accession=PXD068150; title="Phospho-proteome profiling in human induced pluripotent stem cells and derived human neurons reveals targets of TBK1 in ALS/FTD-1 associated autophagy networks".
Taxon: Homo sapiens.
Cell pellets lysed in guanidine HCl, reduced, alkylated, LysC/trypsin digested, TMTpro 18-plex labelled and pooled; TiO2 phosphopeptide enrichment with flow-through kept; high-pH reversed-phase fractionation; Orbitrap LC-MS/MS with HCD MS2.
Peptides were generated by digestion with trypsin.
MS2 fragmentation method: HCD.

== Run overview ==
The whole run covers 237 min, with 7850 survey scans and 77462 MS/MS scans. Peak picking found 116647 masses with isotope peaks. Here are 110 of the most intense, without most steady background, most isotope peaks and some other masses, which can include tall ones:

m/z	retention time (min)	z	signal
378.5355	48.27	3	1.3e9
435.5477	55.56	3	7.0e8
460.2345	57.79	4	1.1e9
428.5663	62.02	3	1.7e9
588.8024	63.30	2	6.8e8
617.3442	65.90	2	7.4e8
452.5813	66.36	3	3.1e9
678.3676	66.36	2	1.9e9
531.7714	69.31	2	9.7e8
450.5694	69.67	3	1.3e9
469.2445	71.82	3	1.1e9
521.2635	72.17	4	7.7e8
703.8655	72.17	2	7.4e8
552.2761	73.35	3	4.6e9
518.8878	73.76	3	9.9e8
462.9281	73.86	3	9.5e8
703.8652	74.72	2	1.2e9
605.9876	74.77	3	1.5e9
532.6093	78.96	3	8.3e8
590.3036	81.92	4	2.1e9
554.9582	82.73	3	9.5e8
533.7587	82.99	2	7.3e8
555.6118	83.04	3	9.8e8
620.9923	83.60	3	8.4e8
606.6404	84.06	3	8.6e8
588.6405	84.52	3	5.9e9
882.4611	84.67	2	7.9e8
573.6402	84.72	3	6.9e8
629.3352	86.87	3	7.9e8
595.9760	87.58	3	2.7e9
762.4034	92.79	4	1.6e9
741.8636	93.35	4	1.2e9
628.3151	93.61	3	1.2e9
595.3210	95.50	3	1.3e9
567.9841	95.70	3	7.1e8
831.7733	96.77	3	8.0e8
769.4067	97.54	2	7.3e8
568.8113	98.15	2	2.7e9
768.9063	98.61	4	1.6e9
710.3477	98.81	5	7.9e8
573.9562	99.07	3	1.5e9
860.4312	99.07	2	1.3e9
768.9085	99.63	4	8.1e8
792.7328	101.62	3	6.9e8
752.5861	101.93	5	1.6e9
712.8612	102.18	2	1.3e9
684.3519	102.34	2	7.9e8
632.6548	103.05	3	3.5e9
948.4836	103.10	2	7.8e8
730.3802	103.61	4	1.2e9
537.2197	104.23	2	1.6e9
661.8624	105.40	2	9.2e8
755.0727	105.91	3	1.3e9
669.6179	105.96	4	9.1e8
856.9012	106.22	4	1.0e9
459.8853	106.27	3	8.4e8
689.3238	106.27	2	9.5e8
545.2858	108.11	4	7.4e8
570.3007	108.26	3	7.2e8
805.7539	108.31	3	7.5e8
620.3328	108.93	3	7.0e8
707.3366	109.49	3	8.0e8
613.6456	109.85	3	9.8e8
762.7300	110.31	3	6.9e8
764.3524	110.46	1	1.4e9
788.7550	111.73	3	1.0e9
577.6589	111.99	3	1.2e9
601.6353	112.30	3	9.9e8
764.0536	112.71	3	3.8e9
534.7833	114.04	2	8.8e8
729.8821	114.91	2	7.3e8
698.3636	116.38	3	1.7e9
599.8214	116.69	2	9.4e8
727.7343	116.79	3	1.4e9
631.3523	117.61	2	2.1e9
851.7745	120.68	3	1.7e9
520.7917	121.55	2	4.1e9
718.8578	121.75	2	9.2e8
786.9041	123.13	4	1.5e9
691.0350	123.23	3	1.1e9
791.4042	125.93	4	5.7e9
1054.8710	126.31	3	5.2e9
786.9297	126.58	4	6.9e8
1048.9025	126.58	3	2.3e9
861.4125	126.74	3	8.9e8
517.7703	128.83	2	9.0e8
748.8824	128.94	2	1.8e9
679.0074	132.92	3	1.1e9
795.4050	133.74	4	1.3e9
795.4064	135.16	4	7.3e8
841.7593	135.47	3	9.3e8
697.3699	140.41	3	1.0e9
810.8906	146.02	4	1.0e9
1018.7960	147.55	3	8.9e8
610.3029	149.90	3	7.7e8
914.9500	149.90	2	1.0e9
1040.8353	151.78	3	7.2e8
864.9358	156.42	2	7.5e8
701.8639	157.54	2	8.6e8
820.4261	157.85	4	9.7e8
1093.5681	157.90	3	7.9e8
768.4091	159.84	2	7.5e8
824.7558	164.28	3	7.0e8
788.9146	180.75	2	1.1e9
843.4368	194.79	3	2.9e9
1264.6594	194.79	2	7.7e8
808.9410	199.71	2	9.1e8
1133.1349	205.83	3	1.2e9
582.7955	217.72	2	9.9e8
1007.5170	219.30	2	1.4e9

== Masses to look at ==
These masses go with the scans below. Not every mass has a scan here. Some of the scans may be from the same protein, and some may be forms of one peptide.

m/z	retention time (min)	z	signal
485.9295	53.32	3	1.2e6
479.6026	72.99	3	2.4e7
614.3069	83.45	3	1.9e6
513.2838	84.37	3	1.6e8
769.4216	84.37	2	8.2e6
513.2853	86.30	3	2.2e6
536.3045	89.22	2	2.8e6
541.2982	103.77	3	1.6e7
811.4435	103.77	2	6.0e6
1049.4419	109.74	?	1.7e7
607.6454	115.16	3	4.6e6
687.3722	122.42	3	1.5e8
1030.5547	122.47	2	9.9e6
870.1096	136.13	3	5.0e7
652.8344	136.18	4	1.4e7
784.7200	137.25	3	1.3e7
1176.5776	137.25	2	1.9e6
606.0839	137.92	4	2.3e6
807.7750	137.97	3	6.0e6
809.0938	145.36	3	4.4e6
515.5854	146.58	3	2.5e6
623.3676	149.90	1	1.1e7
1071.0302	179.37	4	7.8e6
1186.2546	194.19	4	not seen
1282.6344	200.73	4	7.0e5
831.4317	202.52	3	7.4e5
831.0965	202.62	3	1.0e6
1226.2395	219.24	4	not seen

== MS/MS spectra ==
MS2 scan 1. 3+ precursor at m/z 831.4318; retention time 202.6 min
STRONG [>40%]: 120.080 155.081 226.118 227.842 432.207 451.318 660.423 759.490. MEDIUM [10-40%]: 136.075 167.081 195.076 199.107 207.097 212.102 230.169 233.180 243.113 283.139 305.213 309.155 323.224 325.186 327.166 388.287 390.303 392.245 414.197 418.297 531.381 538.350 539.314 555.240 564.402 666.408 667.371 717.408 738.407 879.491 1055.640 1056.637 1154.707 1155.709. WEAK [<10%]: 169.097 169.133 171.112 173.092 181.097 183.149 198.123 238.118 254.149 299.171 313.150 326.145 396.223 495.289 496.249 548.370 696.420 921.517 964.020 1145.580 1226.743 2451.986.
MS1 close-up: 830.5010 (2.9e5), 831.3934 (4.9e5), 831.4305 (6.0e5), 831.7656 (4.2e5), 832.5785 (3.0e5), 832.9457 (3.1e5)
Peak assignments: {"y2": 207.10, "y5": 432.21, "b1": 418.30, "b2": 531.38, "b3": 660.42, "b4": 759.49, "b7": 1055.64, "b8": 1154.71, "y5-H2O": 414.20, "a1": 390.30, "internal PGA": 226.12, "internal QVA": 299.17, "internal PQV": 325.19, "internal PGAT": 327.17, "internal VAPQ": 396.22, "intact tag": 305.21, "b7 isotope": 1056.64, "b8 isotope": 1155.71}
Proposed peptide: (tmtpro)-IIEVAPQVATQNVNPT(ph)PGATS selected as M+1 [80%]; alternatively (tmtpro)-IIEVAPQVAT(ph)QNVNPTPGATS selected as M+1 [10%]
These differ only in where the modification sits.
Protein: Selenide, water dikinase 1 (SEPHS1, P49903)

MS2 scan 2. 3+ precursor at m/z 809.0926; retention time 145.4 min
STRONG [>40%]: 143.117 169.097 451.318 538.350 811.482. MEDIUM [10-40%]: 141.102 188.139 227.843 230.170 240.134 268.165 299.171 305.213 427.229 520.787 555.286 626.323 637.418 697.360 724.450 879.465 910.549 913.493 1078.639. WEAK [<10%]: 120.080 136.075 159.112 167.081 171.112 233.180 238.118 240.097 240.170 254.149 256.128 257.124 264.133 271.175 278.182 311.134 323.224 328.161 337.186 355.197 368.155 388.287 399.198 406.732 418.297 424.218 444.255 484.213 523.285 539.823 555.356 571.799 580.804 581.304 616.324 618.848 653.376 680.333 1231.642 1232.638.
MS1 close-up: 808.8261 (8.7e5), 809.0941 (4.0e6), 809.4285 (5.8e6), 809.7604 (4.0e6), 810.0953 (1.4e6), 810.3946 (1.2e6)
Peak assignments: {"y1": 451.32, "y3": 653.38, "y5": 913.49, "b1": 418.30, "b2": 555.36, "b2 2+": 278.18, "b5 2+": 406.73, "b7 2+": 520.79, "b9-H2O 2+": 618.85, "immonium Y": 136.08, "intact tag": 305.21}
Proposed peptide: (tmtpro)-LHAEGIDLTEEPYSDK(tmtpro) [90%]
Protein: SAM and SH3 domain-containing protein 1 (SASH1, O94885)

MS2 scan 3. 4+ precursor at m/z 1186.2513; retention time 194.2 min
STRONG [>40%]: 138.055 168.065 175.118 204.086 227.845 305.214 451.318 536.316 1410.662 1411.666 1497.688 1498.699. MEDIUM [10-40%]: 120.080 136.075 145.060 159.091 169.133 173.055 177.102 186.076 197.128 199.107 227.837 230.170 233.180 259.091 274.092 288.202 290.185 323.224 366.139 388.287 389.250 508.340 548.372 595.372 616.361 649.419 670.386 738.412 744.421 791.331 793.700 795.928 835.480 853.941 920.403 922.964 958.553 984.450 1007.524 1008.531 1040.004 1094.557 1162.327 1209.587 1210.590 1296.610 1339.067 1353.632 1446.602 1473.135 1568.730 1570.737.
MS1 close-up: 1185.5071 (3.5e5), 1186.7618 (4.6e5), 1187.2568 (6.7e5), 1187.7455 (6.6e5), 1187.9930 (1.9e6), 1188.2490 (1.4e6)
Peak assignments: {"y1": 175.12, "y2": 288.20, "y3": 389.25, "y4": 536.32, "y6": 835.48, "y8": 1007.52, "y9": 1094.56, "y10": 1209.59, "y11": 1296.61, "y12": 1353.63, "y13": 1410.66, "y14": 1497.69, "y15": 1568.73, "b7 2+": 738.41, "b8 2+": 795.93, "immonium F": 120.08, "immonium W": 159.09, "intact tag": 305.21, "y8 isotope": 1008.53, "y13 isotope": 1411.67, "y14 isotope": 1498.70}
Proposed peptide: (tmtpro)-WK(tmtpro)AEQSHDDSS(ph)SEDS(ph)DAETDGQASGGSDSGDWIFTIR [10%]; alternatively (tmtpro)-WK(tmtpro)AEQSHDDSS(ph)S(ph)EDSDAETDGQASGGSDSGDWIFTIR [10%]; alternatively (tmtpro)-WK(tmtpro)AEQSHDDSSS(ph)EDS(ph)DAETDGQASGGSDSGDWIFTIR [10%]; alternatively (tmtpro)-WK(tmtpro)AEQSHDDS(ph)SSEDS(ph)DAETDGQASGGSDSGDWIFTIR [10%]
These differ only in where the modification sits.
Protein: Isoform A of Serine/threonine-protein kinase 24 (STK24, Q9Y6E0-2) (or a close relative), if the peptide is right

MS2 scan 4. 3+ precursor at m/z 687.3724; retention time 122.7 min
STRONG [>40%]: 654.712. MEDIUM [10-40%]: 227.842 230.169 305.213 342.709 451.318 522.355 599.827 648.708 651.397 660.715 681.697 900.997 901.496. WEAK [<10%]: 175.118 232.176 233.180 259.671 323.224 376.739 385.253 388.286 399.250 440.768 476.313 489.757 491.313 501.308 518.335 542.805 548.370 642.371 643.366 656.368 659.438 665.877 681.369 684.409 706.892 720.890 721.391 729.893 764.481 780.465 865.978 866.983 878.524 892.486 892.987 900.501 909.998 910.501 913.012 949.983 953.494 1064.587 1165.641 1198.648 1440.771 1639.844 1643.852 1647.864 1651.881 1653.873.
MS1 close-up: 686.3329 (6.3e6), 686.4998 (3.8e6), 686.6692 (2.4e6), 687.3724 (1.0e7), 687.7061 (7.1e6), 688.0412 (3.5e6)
Peak assignments: {"y1": 451.32, "y2": 522.36, "y3": 651.40, "y4": 764.48, "y5": 878.52, "y7": 1064.59, "y8": 1165.64, "b2": 518.34, "b2 2+": 259.67, "b2-NH3": 501.31, "b4-H3PO4": 684.41, "b4-H3PO4 2+": 342.71, "b5-H3PO4 2+": 399.25, "b6-H2O 2+": 489.76, "b8-H3PO4 2+": 542.81, "b9-H3PO4": 1198.65, "b9-H3PO4 2+": 599.83, "b10-H3PO4 2+": 656.37, "b11-H3PO4": 1440.77, "b11-H3PO4 2+": 720.89, "prec-H3PO4 3+": 654.71, "prec-H2O 3+": 681.37, "prec-NH3 3+": 681.70, "intact tag": 305.21, "b11-H3PO4 2+ isotope": 721.39}
Proposed peptide: (tmtpro)-GRPS(ph)LTGENLEAK(tmtpro) [99%]
Protein: Uncharacterized protein KIAA1671 (KIAA1671, Q9BY89)

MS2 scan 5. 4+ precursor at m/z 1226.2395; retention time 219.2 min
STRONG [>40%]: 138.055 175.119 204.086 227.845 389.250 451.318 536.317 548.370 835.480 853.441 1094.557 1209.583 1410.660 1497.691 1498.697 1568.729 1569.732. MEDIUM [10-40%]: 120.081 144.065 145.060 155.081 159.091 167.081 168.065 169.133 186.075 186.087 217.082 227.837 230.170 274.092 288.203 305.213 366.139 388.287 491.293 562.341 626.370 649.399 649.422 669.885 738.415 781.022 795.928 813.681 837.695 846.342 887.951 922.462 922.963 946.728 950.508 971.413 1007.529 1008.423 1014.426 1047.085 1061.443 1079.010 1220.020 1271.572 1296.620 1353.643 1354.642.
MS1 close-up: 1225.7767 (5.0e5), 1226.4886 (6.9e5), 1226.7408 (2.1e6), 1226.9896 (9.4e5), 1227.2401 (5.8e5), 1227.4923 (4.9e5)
Peak assignments: {"y1": 175.12, "y2": 288.20, "y3": 389.25, "y4": 536.32, "y5": 649.40, "y6": 835.48, "y7": 950.51, "y8": 1007.53, "y9": 1094.56, "y10": 1209.58, "y11": 1296.62, "y12": 1353.64, "y13": 1410.66, "y14": 1497.69, "y15": 1568.73, "b1": 491.29, "b4 2+": 562.34, "b5 2+": 626.37, "b6 2+": 669.89, "b7 2+": 738.42, "b8 2+": 795.93, "b9 2+": 853.44, "b10-H3PO4 2+": 887.95, "internal SG": 145.06, "internal GQ": 186.09, "internal TD": 217.08, "immonium F": 120.08, "immonium W": 159.09, "intact tag": 305.21, "y12 isotope": 1354.64, "y14 isotope": 1498.70, "y15 isotope": 1569.73}
Proposed peptide: (tmtpro)-WK(tmtpro)AEQSHDDS(ph)S(ph)S(ph)EDS(ph)DAETDGQASGGSDSGDWIFTIR [35%]; alternatively (tmtpro)-WK(tmtpro)AEQSHDDS(ph)SS(ph)EDS(ph)DAET(ph)DGQASGGSDSGDWIFTIR [20%]; alternatively (tmtpro)-WK(tmtpro)AEQSHDDS(ph)S(ph)SEDS(ph)DAET(ph)DGQASGGSDSGDWIFTIR [15%]; alternatively (tmtpro)-WK(tmtpro)AEQSHDDS(ph)S(ph)S(ph)EDSDAET(ph)DGQASGGSDSGDWIFTIR [15%]
These differ only in where the modification sits.
Protein: Isoform A of Serine/threonine-protein kinase 24 (STK24, Q9Y6E0-2) (or a close relative)

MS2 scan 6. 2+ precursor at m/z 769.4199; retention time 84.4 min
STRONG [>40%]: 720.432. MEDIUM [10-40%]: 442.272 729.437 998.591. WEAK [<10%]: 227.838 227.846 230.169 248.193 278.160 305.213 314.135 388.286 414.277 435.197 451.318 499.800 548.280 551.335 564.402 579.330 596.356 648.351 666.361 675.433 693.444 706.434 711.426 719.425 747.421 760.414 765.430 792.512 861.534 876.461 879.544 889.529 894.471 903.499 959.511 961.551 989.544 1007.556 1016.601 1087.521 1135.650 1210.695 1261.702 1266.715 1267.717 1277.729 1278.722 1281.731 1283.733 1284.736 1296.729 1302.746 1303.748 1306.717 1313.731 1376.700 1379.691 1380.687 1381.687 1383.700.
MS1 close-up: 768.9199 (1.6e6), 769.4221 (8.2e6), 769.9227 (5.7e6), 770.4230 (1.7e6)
Peak assignments: {"y1": 451.32, "y2": 564.40, "y3": 693.44, "y4": 792.51, "y5": 959.51, "b1": 442.27, "b2": 579.33, "b6": 1087.52, "y3-H2O": 675.43, "y5-H3PO4": 861.53, "y6-H3PO4": 998.59, "y6-H3PO4 2+": 499.80, "b3-H3PO4": 648.35, "b4-H3PO4": 747.42, "b5-H3PO4": 876.46, "b6-H3PO4": 989.54, "a1": 414.28, "a2": 551.34, "prec-H3PO4 2+": 720.43, "prec-H2O 2+": 760.41, "intact tag": 305.21}
Proposed peptide: (tmtpro)-HHS(ph)VEIK(tmtpro) [99%]
Protein: Scaffold attachment factor B2 (SAFB2, Q14151)

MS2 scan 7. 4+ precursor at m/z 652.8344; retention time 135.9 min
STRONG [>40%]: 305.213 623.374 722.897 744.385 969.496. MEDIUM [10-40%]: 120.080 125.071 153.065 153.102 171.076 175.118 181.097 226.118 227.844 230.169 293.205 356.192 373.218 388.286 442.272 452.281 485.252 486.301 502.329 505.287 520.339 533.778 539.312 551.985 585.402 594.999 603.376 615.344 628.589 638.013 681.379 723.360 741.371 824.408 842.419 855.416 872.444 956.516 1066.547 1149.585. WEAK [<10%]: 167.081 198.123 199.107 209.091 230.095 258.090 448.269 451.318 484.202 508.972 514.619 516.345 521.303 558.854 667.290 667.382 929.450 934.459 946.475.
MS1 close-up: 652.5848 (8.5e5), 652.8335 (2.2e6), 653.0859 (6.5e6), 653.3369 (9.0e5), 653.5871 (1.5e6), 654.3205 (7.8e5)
Peak assignments: {"y1": 175.12, "y3": 373.22, "y4": 486.30, "y5": 615.34, "y6": 744.39, "y7": 872.44, "y8": 969.50, "y8 2+": 485.25, "y9": 1066.55, "y9 2+": 533.78, "b1": 452.28, "b2": 539.31, "b4": 741.37, "b5": 842.42, "b6": 929.45, "b7 2+": 681.38, "y3-NH3": 356.19, "y7-NH3": 855.42, "y10-H3PO4": 1149.59, "b2-H2O": 521.30, "b4-H2O": 723.36, "b5-H2O": 824.41, "b8-H3PO4 2+": 722.90, "internal PT-H2O": 181.10, "internal PQ-CO": 198.12, "internal PT": 199.11, "internal PQ": 226.12, "internal PQEE": 484.20, "internal SK(tmtpro)-H2O": 502.33, "internal SK(tmtpro)": 520.34, "immonium F": 120.08, "intact tag": 305.21}
Proposed peptide: (tmtpro)-FSDSTSK(tmtpro)T(ph)PPQEELPTR [99%]
Protein: DNA endonuclease RBBP8 (RBBP8, Q99708)

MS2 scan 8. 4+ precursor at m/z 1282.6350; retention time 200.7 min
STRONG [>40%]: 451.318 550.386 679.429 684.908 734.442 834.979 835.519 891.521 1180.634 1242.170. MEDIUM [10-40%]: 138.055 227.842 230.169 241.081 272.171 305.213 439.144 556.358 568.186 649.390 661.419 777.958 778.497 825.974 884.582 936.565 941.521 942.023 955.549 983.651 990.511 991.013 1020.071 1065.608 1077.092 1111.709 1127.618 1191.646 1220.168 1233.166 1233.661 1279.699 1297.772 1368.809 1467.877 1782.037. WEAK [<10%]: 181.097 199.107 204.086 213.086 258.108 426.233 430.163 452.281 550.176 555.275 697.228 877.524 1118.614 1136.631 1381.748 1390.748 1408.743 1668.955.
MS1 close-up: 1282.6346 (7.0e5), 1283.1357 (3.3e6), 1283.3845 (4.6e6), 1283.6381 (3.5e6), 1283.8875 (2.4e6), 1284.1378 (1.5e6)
Peak assignments: none made
Proposed peptide: no reliable match

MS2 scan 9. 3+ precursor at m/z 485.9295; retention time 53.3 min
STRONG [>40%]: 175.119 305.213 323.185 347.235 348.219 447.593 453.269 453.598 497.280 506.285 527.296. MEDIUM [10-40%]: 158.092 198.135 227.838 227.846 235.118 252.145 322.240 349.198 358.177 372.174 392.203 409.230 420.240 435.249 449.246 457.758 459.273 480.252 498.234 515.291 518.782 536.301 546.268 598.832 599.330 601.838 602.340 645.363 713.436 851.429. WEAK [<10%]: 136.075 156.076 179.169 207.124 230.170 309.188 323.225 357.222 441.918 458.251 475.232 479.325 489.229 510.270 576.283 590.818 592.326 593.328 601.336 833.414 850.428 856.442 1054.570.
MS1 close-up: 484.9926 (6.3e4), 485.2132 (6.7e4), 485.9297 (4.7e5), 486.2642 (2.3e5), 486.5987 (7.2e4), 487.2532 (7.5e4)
Peak assignments: none made
Proposed peptide: no peptide assigned

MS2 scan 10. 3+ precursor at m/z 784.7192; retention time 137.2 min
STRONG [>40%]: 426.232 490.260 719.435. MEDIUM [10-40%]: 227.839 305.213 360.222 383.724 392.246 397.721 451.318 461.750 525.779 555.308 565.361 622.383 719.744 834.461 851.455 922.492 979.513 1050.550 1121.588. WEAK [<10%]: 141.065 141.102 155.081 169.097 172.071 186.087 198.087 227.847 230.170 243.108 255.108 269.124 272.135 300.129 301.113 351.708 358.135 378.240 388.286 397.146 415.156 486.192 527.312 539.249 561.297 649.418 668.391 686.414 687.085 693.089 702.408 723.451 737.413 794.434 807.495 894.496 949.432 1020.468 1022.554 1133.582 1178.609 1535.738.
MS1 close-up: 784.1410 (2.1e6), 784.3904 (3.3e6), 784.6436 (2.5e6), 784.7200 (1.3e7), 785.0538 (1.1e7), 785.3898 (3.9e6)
Peak assignments: {"y1": 451.32, "y2": 565.36, "y3": 622.38, "y4": 719.44, "y4 2+": 360.22, "y5": 834.46, "y10": 1133.58, "b1": 392.25, "b2": 555.31, "b3": 668.39, "b6": 949.43, "b7": 1020.47, "y4-NH3": 702.41, "y4-NH3 2+": 351.71, "b4-H3PO4": 737.41, "b5-H3PO4": 794.43, "b6-H3PO4": 851.46, "b7-H3PO4": 922.49, "b8-H3PO4": 979.51, "b9-H3PO4": 1050.55, "b10-H3PO4": 1121.59, "b11-H3PO4": 1178.61, "b16-H3PO4": 1535.74, "a2": 527.31, "internal PG": 155.08, "internal GN": 172.07, "internal GGA": 186.09, "internal GGAG": 243.11, "internal PGN": 269.12, "internal GGAD": 301.11, "intact tag": 305.21}
Proposed peptide: (tmtpro)-SYLS(ph)GGAGAAGGGGADPGNK(tmtpro) [99%]
Protein: Transcriptional repressor protein YY1 (YY1, P25490)

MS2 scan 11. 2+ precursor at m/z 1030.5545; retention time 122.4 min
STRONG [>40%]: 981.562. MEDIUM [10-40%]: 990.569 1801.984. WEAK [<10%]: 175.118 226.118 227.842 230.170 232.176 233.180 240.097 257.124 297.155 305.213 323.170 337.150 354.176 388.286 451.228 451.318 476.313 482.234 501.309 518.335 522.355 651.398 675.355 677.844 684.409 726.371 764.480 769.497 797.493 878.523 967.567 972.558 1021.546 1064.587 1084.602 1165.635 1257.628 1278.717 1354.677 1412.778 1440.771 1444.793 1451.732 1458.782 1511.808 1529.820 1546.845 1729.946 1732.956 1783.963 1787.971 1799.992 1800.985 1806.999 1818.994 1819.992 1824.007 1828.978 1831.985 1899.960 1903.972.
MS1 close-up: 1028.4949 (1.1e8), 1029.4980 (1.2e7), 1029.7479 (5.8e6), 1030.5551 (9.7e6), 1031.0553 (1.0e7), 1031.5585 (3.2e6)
Same neutral mass as scan 4, in a different charge state and at about the same time. Shared peaks include scan 4's b2, y1, y2, y3, y4, y5, y7 and y8.
Peak assignments: {"y1": 451.32, "y2": 522.36, "y3": 651.40, "y4": 764.48, "y5": 878.52, "y7": 1064.59, "y8": 1165.64, "y9": 1278.72, "b2": 518.34, "y11-H3PO4": 1444.79, "b2-NH3": 501.31, "b4-H3PO4": 684.41, "b5-H3PO4": 797.49, "b8-H3PO4": 1084.60, "b11-H3PO4": 1440.77, "b12-H3PO4": 1511.81, "prec-H3PO4 2+": 981.56, "prec-H2O 2+": 1021.55, "intact tag": 305.21}
Proposed peptide: (tmtpro)-GRPS(ph)LTGENLEAK(tmtpro) [99%]
Protein: Uncharacterized protein KIAA1671 (KIAA1671, Q9BY89)

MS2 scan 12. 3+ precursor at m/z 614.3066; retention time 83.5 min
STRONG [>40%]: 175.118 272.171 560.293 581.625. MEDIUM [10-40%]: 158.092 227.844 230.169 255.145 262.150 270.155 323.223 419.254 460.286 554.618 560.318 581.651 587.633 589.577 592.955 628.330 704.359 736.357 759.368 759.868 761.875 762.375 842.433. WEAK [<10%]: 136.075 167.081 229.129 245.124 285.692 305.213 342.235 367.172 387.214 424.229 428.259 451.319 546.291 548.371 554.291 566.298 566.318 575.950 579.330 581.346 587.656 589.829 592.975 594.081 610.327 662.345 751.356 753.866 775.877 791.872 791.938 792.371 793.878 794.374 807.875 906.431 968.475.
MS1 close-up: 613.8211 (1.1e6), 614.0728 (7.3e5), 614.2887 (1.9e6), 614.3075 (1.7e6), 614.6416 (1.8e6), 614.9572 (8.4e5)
Peak assignments: {"y1": 175.12, "y2": 262.15, "y4": 460.29, "y6": 662.35, "y8": 906.43, "y1-NH3": 158.09, "y2-NH3": 245.12, "y8-CH4SO": 842.43, "b2-NH3": 581.35, "b5-H3PO4 2+": 419.25, "prec-H3PO4 3+": 581.65, "prec-CH4SO 3+": 592.98, "intact tag": 305.21}
Proposed peptide: (tmtpro)-RHLGS(ph)PM(ox)SDVVSR [80%]
Protein: IQ calmodulin-binding motif-containing protein 1 (IQCB1, Q15051), if the peptide is right

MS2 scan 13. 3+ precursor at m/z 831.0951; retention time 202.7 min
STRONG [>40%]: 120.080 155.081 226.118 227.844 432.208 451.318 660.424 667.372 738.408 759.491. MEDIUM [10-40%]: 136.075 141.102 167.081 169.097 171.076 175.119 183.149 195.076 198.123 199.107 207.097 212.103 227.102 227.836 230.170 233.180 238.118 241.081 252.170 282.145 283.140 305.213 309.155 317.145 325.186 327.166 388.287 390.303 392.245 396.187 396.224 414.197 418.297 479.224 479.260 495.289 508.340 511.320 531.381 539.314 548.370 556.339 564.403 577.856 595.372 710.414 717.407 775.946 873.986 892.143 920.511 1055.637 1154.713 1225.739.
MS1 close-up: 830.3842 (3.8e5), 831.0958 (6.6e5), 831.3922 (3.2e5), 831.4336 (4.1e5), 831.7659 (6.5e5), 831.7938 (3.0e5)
Peak assignments: {"y2": 207.10, "y5": 432.21, "b1": 418.30, "b2": 531.38, "b3": 660.42, "b4": 759.49, "b7": 1055.64, "b8": 1154.71, "b9": 1225.74, "y4-H2O": 317.15, "y5-H2O": 414.20, "a1": 390.30, "internal PGA": 226.12, "internal PQV": 325.19, "internal PGAT": 327.17, "internal VAPQ": 396.22, "intact tag": 305.21}
Proposed peptide: (tmtpro)-IIEVAPQVATQNVNPT(ph)PGATS [55%]; alternatively (tmtpro)-IIEVAPQVAT(ph)QNVNPTPGATS [35%]
These differ only in where the modification sits.
Protein: Selenide, water dikinase 1 (SEPHS1, P49903)

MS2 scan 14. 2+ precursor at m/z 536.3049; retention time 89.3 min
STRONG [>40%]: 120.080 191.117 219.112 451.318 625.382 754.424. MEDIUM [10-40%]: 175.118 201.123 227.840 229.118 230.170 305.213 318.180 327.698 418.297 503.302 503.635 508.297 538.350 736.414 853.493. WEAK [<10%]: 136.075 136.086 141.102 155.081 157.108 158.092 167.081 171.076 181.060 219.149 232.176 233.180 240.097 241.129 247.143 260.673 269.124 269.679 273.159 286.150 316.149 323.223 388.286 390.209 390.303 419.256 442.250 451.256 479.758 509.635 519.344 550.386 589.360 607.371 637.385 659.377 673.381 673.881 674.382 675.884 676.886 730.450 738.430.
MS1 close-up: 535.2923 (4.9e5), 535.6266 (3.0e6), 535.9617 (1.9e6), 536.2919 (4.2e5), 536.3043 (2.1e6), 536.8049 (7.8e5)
Peak assignments: {"y1": 451.32, "y2": 538.35, "y3": 625.38, "y4": 754.42, "y5": 853.49, "b2": 219.11, "b3": 318.18, "y3-H2O": 607.37, "y4-H2O": 736.41, "a2": 191.12, "internal VE-CO": 201.12, "internal FV-CO": 219.15, "internal VE": 229.12, "internal FV": 247.14, "internal VES": 316.15, "immonium F": 120.08, "intact tag": 305.21}
Proposed peptide: AFVESSK(tmtpro) [98%]
Protein: Transcriptional repressor protein YY1 (YY1, P25490) (or a close relative)

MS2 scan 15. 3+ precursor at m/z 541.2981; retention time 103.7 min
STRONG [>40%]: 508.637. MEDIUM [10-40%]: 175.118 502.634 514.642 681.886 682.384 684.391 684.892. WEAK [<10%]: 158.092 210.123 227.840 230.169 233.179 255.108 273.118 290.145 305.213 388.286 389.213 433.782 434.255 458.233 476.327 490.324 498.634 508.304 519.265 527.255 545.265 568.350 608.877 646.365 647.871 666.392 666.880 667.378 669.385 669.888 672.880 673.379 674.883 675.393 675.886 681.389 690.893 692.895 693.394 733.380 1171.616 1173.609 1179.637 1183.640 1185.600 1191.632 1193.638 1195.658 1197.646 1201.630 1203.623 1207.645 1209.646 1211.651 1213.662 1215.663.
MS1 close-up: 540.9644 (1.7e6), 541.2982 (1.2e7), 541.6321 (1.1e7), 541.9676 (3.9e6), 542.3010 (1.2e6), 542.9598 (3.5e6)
Peak assignments: {"y1": 175.12, "y2": 290.15, "y3": 389.21, "b1": 434.26, "b2 2+": 433.78, "b3 2+": 490.32, "y1-NH3": 158.09, "y2-NH3": 273.12, "y4-H3PO4": 458.23, "y5-H3PO4": 545.27, "b5-H2O": 1215.66, "b5-H3PO4 2+": 568.35, "b7-H3PO4 2+": 675.39, "prec-H3PO4 3+": 508.64, "intact tag": 305.21}
Proposed peptide: (tmtpro)-EK(tmtpro)LSS(ph)VDR [75%]; alternatively (tmtpro)-EK(tmtpro)LS(ph)SVDR [25%]
These differ only in where the modification sits.
Protein: Scaffold attachment factor B2 (SAFB2, Q14151)

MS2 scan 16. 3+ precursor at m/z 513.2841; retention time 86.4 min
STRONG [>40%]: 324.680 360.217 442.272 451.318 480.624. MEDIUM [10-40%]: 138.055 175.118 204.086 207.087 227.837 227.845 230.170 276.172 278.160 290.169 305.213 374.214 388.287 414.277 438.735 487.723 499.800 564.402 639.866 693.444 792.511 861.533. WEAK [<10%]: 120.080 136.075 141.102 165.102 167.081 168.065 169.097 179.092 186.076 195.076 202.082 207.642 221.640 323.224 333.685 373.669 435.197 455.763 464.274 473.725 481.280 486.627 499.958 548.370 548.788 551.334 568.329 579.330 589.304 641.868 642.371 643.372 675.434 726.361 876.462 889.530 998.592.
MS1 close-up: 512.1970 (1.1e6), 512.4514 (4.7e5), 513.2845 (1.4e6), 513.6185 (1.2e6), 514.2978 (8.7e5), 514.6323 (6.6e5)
The same neutral mass as scan 6, in a different charge state, but 2 min later. The peaks in common include that scan's b1, b2, y1, y2, y3 and y4.
Peak assignments: {"y1": 451.32, "y2": 564.40, "y3": 693.44, "y4": 792.51, "y6 2+": 548.79, "b1": 442.27, "b1 2+": 221.64, "b2": 579.33, "b2 2+": 290.17, "b3 2+": 373.67, "b5 2+": 487.72, "y3-H2O": 675.43, "y5-H3PO4": 861.53, "y6-H3PO4": 998.59, "y6-H3PO4 2+": 499.80, "b3-H3PO4 2+": 324.68, "b4-H3PO4 2+": 374.21, "b5-H3PO4": 876.46, "b5-H3PO4 2+": 438.74, "a1": 414.28, "a2": 551.33, "prec-H3PO4 3+": 480.62, "intact tag": 305.21}
Proposed peptide: (tmtpro)-HHS(ph)VEIK(tmtpro) [99%]
Protein: Scaffold attachment factor B2 (SAFB2, Q14151)

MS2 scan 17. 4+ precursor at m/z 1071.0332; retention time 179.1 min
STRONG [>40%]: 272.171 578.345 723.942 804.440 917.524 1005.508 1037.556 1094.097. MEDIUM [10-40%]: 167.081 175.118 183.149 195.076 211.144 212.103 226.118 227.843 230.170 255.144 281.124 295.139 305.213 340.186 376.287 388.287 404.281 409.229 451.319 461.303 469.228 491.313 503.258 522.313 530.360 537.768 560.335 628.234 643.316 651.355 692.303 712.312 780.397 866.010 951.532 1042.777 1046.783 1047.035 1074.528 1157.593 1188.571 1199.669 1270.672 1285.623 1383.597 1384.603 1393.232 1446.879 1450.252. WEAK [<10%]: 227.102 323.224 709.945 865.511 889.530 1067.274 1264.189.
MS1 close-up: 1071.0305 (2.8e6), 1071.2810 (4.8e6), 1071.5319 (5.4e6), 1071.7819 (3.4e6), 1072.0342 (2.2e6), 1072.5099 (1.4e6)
Peak assignments: {"y1": 175.12, "y2": 272.17, "y3": 409.23, "y4": 522.31, "y5": 651.36, "y6": 780.40, "y8": 1005.51, "y8 2+": 503.26, "y11": 1383.60, "y11 2+": 692.30, "b1": 404.28, "b2": 491.31, "b3": 578.35, "b5": 804.44, "b6": 917.52, "b8": 1446.88, "b8 2+": 723.94, "b10 2+": 865.51, "b12 2+": 951.53, "b14 2+": 1037.56, "b15 2+": 1094.10, "y2-NH3": 255.14, "y9-H3PO4": 1074.53, "y9-H3PO4 2+": 537.77, "y10-H3PO4": 1188.57, "y11-H3PO4": 1285.62, "y11-H3PO4 2+": 643.32, "b3-H2O": 560.34, "a1": 376.29, "a6": 889.53, "internal LP-CO": 183.15, "internal LP": 211.14, "internal NP": 212.10, "internal PQ": 226.12, "internal PE": 227.10, "internal PEL": 340.19, "internal PLEE": 469.23, "internal PK(tmtpro)": 530.36, "internal PWGDGD": 628.23, "internal PLEEEN": 712.31, "intact tag": 305.21, "b10 2+ isotope": 866.01, "y11 isotope": 1384.60}
Proposed peptide: (tmtpro)-VSSPELPK(tmtpro)PWGDGDLPLEEENPNS(ph)PQEELHPR [99%]
Protein: Protein TALPID3 (KIAA0586, Q9BVV6)

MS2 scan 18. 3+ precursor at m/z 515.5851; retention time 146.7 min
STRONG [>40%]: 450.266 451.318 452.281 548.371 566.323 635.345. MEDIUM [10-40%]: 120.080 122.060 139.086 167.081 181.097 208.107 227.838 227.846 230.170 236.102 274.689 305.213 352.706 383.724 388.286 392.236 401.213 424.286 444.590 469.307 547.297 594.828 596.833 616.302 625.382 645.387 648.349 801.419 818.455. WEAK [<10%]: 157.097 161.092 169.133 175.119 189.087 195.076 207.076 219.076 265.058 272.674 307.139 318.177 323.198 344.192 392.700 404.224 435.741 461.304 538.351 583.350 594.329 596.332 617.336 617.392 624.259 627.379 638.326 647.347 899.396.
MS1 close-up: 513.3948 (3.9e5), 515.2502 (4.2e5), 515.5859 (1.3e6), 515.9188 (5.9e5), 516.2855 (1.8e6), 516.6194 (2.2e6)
Peak assignments: {"y1": 451.32, "y2": 548.37, "y2 2+": 274.69, "b1": 452.28, "b2": 566.32, "y3-H3PO4": 617.39, "b3-H3PO4": 635.35, "b5-H3PO4": 899.40, "a1": 424.29, "immonium F": 120.08, "intact tag": 305.21}
Proposed peptide: (tmtpro)-FNS(ph)PS(ph)PK(tmtpro) [95%]
Protein: Protein TALPID3 (KIAA0586, Q9BVV6)

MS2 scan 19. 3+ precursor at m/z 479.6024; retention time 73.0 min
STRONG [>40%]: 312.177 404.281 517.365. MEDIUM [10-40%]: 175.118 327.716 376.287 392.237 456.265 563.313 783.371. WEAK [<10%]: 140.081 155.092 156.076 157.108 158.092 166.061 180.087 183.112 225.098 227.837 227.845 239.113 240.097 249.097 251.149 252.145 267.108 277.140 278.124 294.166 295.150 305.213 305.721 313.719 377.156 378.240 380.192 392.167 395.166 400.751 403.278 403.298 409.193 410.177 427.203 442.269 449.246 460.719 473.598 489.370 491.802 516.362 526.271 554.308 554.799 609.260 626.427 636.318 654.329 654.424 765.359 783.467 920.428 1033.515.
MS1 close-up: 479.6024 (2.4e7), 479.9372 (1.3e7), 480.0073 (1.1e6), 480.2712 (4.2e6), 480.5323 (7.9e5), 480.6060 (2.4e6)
Peak assignments: none made
Proposed peptide: unidentified

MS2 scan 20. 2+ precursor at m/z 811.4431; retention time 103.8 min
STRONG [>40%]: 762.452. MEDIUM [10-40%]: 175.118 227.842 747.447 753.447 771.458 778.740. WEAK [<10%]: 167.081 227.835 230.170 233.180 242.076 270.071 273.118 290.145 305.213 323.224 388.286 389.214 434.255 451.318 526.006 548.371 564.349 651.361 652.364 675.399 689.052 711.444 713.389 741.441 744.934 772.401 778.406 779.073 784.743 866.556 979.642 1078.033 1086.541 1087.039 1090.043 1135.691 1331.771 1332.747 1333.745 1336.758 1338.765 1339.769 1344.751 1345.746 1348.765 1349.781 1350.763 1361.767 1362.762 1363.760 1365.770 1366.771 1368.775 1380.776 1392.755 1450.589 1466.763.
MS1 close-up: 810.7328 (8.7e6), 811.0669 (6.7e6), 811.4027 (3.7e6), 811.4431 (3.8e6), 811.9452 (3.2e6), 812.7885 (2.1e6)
Peak assignments: {"y1": 175.12, "y2": 290.15, "y3": 389.21, "b1": 434.26, "b2": 866.56, "b3": 979.64, "b6": 1332.75, "y2-NH3": 273.12, "b5-H3PO4": 1135.69, "b7-H3PO4": 1349.78, "b7-H3PO4 2+": 675.40, "prec-H3PO4 2+": 762.45, "internal K(tmtpro)LS(ph)": 713.39, "intact tag": 305.21, "b6 isotope": 1333.75}
Proposed peptide: (tmtpro)-EK(tmtpro)LS(ph)SVDR [55%]; alternatively (tmtpro)-EK(tmtpro)LSS(ph)VDR [40%]
These differ only in where the modification sits.
Protein: Scaffold attachment factor B2 (SAFB2, Q14151)

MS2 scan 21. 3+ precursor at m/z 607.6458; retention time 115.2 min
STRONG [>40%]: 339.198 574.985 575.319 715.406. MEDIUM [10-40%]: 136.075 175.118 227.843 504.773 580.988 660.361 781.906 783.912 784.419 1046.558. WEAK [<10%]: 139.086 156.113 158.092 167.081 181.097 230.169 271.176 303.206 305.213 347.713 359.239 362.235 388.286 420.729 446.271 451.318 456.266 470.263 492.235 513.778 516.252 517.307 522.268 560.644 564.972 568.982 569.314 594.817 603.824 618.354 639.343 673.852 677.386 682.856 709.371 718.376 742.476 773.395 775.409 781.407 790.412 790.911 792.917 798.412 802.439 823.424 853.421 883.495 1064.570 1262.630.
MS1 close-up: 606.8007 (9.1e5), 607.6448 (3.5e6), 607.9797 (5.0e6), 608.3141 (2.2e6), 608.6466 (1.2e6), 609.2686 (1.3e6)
Peak assignments: {"y1": 175.12, "y3": 359.24, "y4": 446.27, "y5": 517.31, "y6": 618.35, "y7": 715.41, "b3": 677.39, "b3 2+": 339.20, "b4 2+": 420.73, "b5 2+": 470.26, "y1-NH3": 158.09, "y2-NH3": 271.18, "y9-H3PO4": 883.50, "y10-H3PO4": 1046.56, "y12-H3PO4": 1262.63, "b3-NH3": 660.36, "b4-NH3": 823.42, "b6-H3PO4 2+": 504.77, "b8-H3PO4 2+": 603.82, "b9-H3PO4 2+": 639.34, "b10-H3PO4 2+": 682.86, "b11-H3PO4 2+": 718.38, "prec-H3PO4 3+": 574.99, "immonium Y": 136.08, "intact tag": 305.21, "prec-H3PO4 3+ isotope": 575.32}
Proposed peptide: (tmtpro)-RTDYVS(ph)PTASALR [99%]
Protein: Uncharacterized protein KIAA1671 (KIAA1671, Q9BY89)

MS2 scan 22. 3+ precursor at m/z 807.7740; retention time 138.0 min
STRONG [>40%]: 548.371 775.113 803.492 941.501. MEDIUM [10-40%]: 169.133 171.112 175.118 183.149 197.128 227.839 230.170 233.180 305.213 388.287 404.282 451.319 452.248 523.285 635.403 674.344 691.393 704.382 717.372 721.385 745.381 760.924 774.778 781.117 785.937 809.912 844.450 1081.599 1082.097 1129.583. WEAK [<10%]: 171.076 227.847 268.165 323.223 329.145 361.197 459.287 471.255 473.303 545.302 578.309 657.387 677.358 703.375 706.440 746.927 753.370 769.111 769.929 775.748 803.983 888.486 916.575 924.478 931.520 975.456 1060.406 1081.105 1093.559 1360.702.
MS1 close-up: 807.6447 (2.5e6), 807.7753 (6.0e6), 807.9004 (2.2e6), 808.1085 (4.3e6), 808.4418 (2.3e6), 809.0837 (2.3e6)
Peak assignments: {"y1": 451.32, "y2": 548.37, "y3": 635.40, "y4": 706.44, "y5": 803.49, "y6": 916.58, "y9 2+": 803.98, "b1": 404.28, "b7 2+": 753.37, "b8 2+": 809.91, "b2-H3PO4": 473.30, "b4-H3PO4": 717.37, "b6-H3PO4": 975.46, "b7-H3PO4 2+": 704.38, "b8-H3PO4 2+": 760.92, "b11-H3PO4 2+": 888.49, "prec-H3PO4 3+": 775.11, "internal EEK(tmtpro)": 691.39, "intact tag": 305.21}
Proposed peptide: (tmtpro)-VS(ph)EDEEK(tmtpro)LPASPK(tmtpro) [99%]
Protein: [F-actin]-monooxygenase MICAL3 (MICAL3, Q7RTP6)

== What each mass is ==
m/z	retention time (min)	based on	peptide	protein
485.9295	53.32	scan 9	unlabelled	-
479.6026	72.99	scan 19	unlabelled	-
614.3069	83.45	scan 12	(tmtpro)-RHLGS(ph)PM(ox)SDVVSR (uncertain)	IQCB1, if the peptide is right
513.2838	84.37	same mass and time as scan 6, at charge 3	(tmtpro)-HHS(ph)VEIK(tmtpro)	SAFB2
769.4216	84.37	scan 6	(tmtpro)-HHS(ph)VEIK(tmtpro)	SAFB2
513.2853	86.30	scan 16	(tmtpro)-HHS(ph)VEIK(tmtpro)	SAFB2
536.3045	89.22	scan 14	AFVESSK(tmtpro)	YY1 (or a close relative)
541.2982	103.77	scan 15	(tmtpro)-EK(tmtpro)LSS(ph)VDR (site uncertain)	SAFB2
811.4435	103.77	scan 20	(tmtpro)-EK(tmtpro)LS(ph)SVDR (site uncertain)	SAFB2
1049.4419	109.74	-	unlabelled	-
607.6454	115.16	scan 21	(tmtpro)-RTDYVS(ph)PTASALR	KIAA1671
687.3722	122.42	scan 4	(tmtpro)-GRPS(ph)LTGENLEAK(tmtpro)	KIAA1671
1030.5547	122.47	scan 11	(tmtpro)-GRPS(ph)LTGENLEAK(tmtpro)	KIAA1671
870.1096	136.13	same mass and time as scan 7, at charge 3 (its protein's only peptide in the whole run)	(tmtpro)-FSDSTSK(tmtpro)T(ph)PPQEELPTR	RBBP8 (rests on one peptide)
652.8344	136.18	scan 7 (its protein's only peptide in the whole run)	(tmtpro)-FSDSTSK(tmtpro)T(ph)PPQEELPTR	RBBP8 (rests on one peptide)
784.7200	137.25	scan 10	(tmtpro)-SYLS(ph)GGAGAAGGGGADPGNK(tmtpro)	YY1
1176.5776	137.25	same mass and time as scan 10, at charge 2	(tmtpro)-SYLS(ph)GGAGAAGGGGADPGNK(tmtpro)	YY1
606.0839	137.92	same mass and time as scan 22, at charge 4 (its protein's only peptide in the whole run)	(tmtpro)-VS(ph)EDEEK(tmtpro)LPASPK(tmtpro)	MICAL3 (rests on one peptide)
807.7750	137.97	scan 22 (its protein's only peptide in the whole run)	(tmtpro)-VS(ph)EDEEK(tmtpro)LPASPK(tmtpro)	MICAL3 (rests on one peptide)
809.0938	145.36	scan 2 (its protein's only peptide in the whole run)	(tmtpro)-LHAEGIDLTEEPYSDK(tmtpro)	SASH1 (rests on one peptide)
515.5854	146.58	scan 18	(tmtpro)-FNS(ph)PS(ph)PK(tmtpro)	KIAA0586
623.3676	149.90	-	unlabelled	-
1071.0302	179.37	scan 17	(tmtpro)-VSSPELPK(tmtpro)PWGDGDLPLEEENPNS(ph)PQEELHPR	KIAA0586
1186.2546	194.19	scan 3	(tmtpro)-WK(tmtpro)AEQSHDDSS(ph)SEDS(ph)DAETDGQASGGSDSGDWIFTIR (only a guess)	STK24 (or a close relative), if the peptide is right
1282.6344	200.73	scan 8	unlabelled	-
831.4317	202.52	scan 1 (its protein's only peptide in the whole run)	(tmtpro)-IIEVAPQVATQNVNPT(ph)PGATS selected as M+1 (site uncertain)	SEPHS1 (rests on one peptide)
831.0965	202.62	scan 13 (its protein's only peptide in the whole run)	(tmtpro)-IIEVAPQVATQNVNPT(ph)PGATS (site uncertain)	SEPHS1 (rests on one peptide)
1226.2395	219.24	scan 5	(tmtpro)-WK(tmtpro)AEQSHDDS(ph)S(ph)S(ph)EDS(ph)DAETDGQASGGSDSGDWIFTIR (site uncertain)	STK24 (or a close relative)

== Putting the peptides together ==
- Scans 4, 11 and 21: 2 peptides of Uncharacterized protein KIAA1671 (KIAA1671, Q9BY89). These scans cover residues 976-988 and 1438-1450 of its 1806 residues.
- Scans 6, 15, 16 and 20: 2 peptides of Scaffold attachment factor B2 (SAFB2, Q14151). These scans cover residues 503-517 of its 953 residues.
- Scans 10 and 14: 2 peptides of Transcriptional repressor protein YY1 (YY1, P25490). These scans cover residues 184-203 and 333-339 of its 414 residues. 1 of the peptides could also come from a close relative.
- Scans 17 and 18: 2 peptides of Protein TALPID3 (KIAA0586, Q9BVV6). These scans cover residues 652-658 and 1128-1159 of its 1533 residues.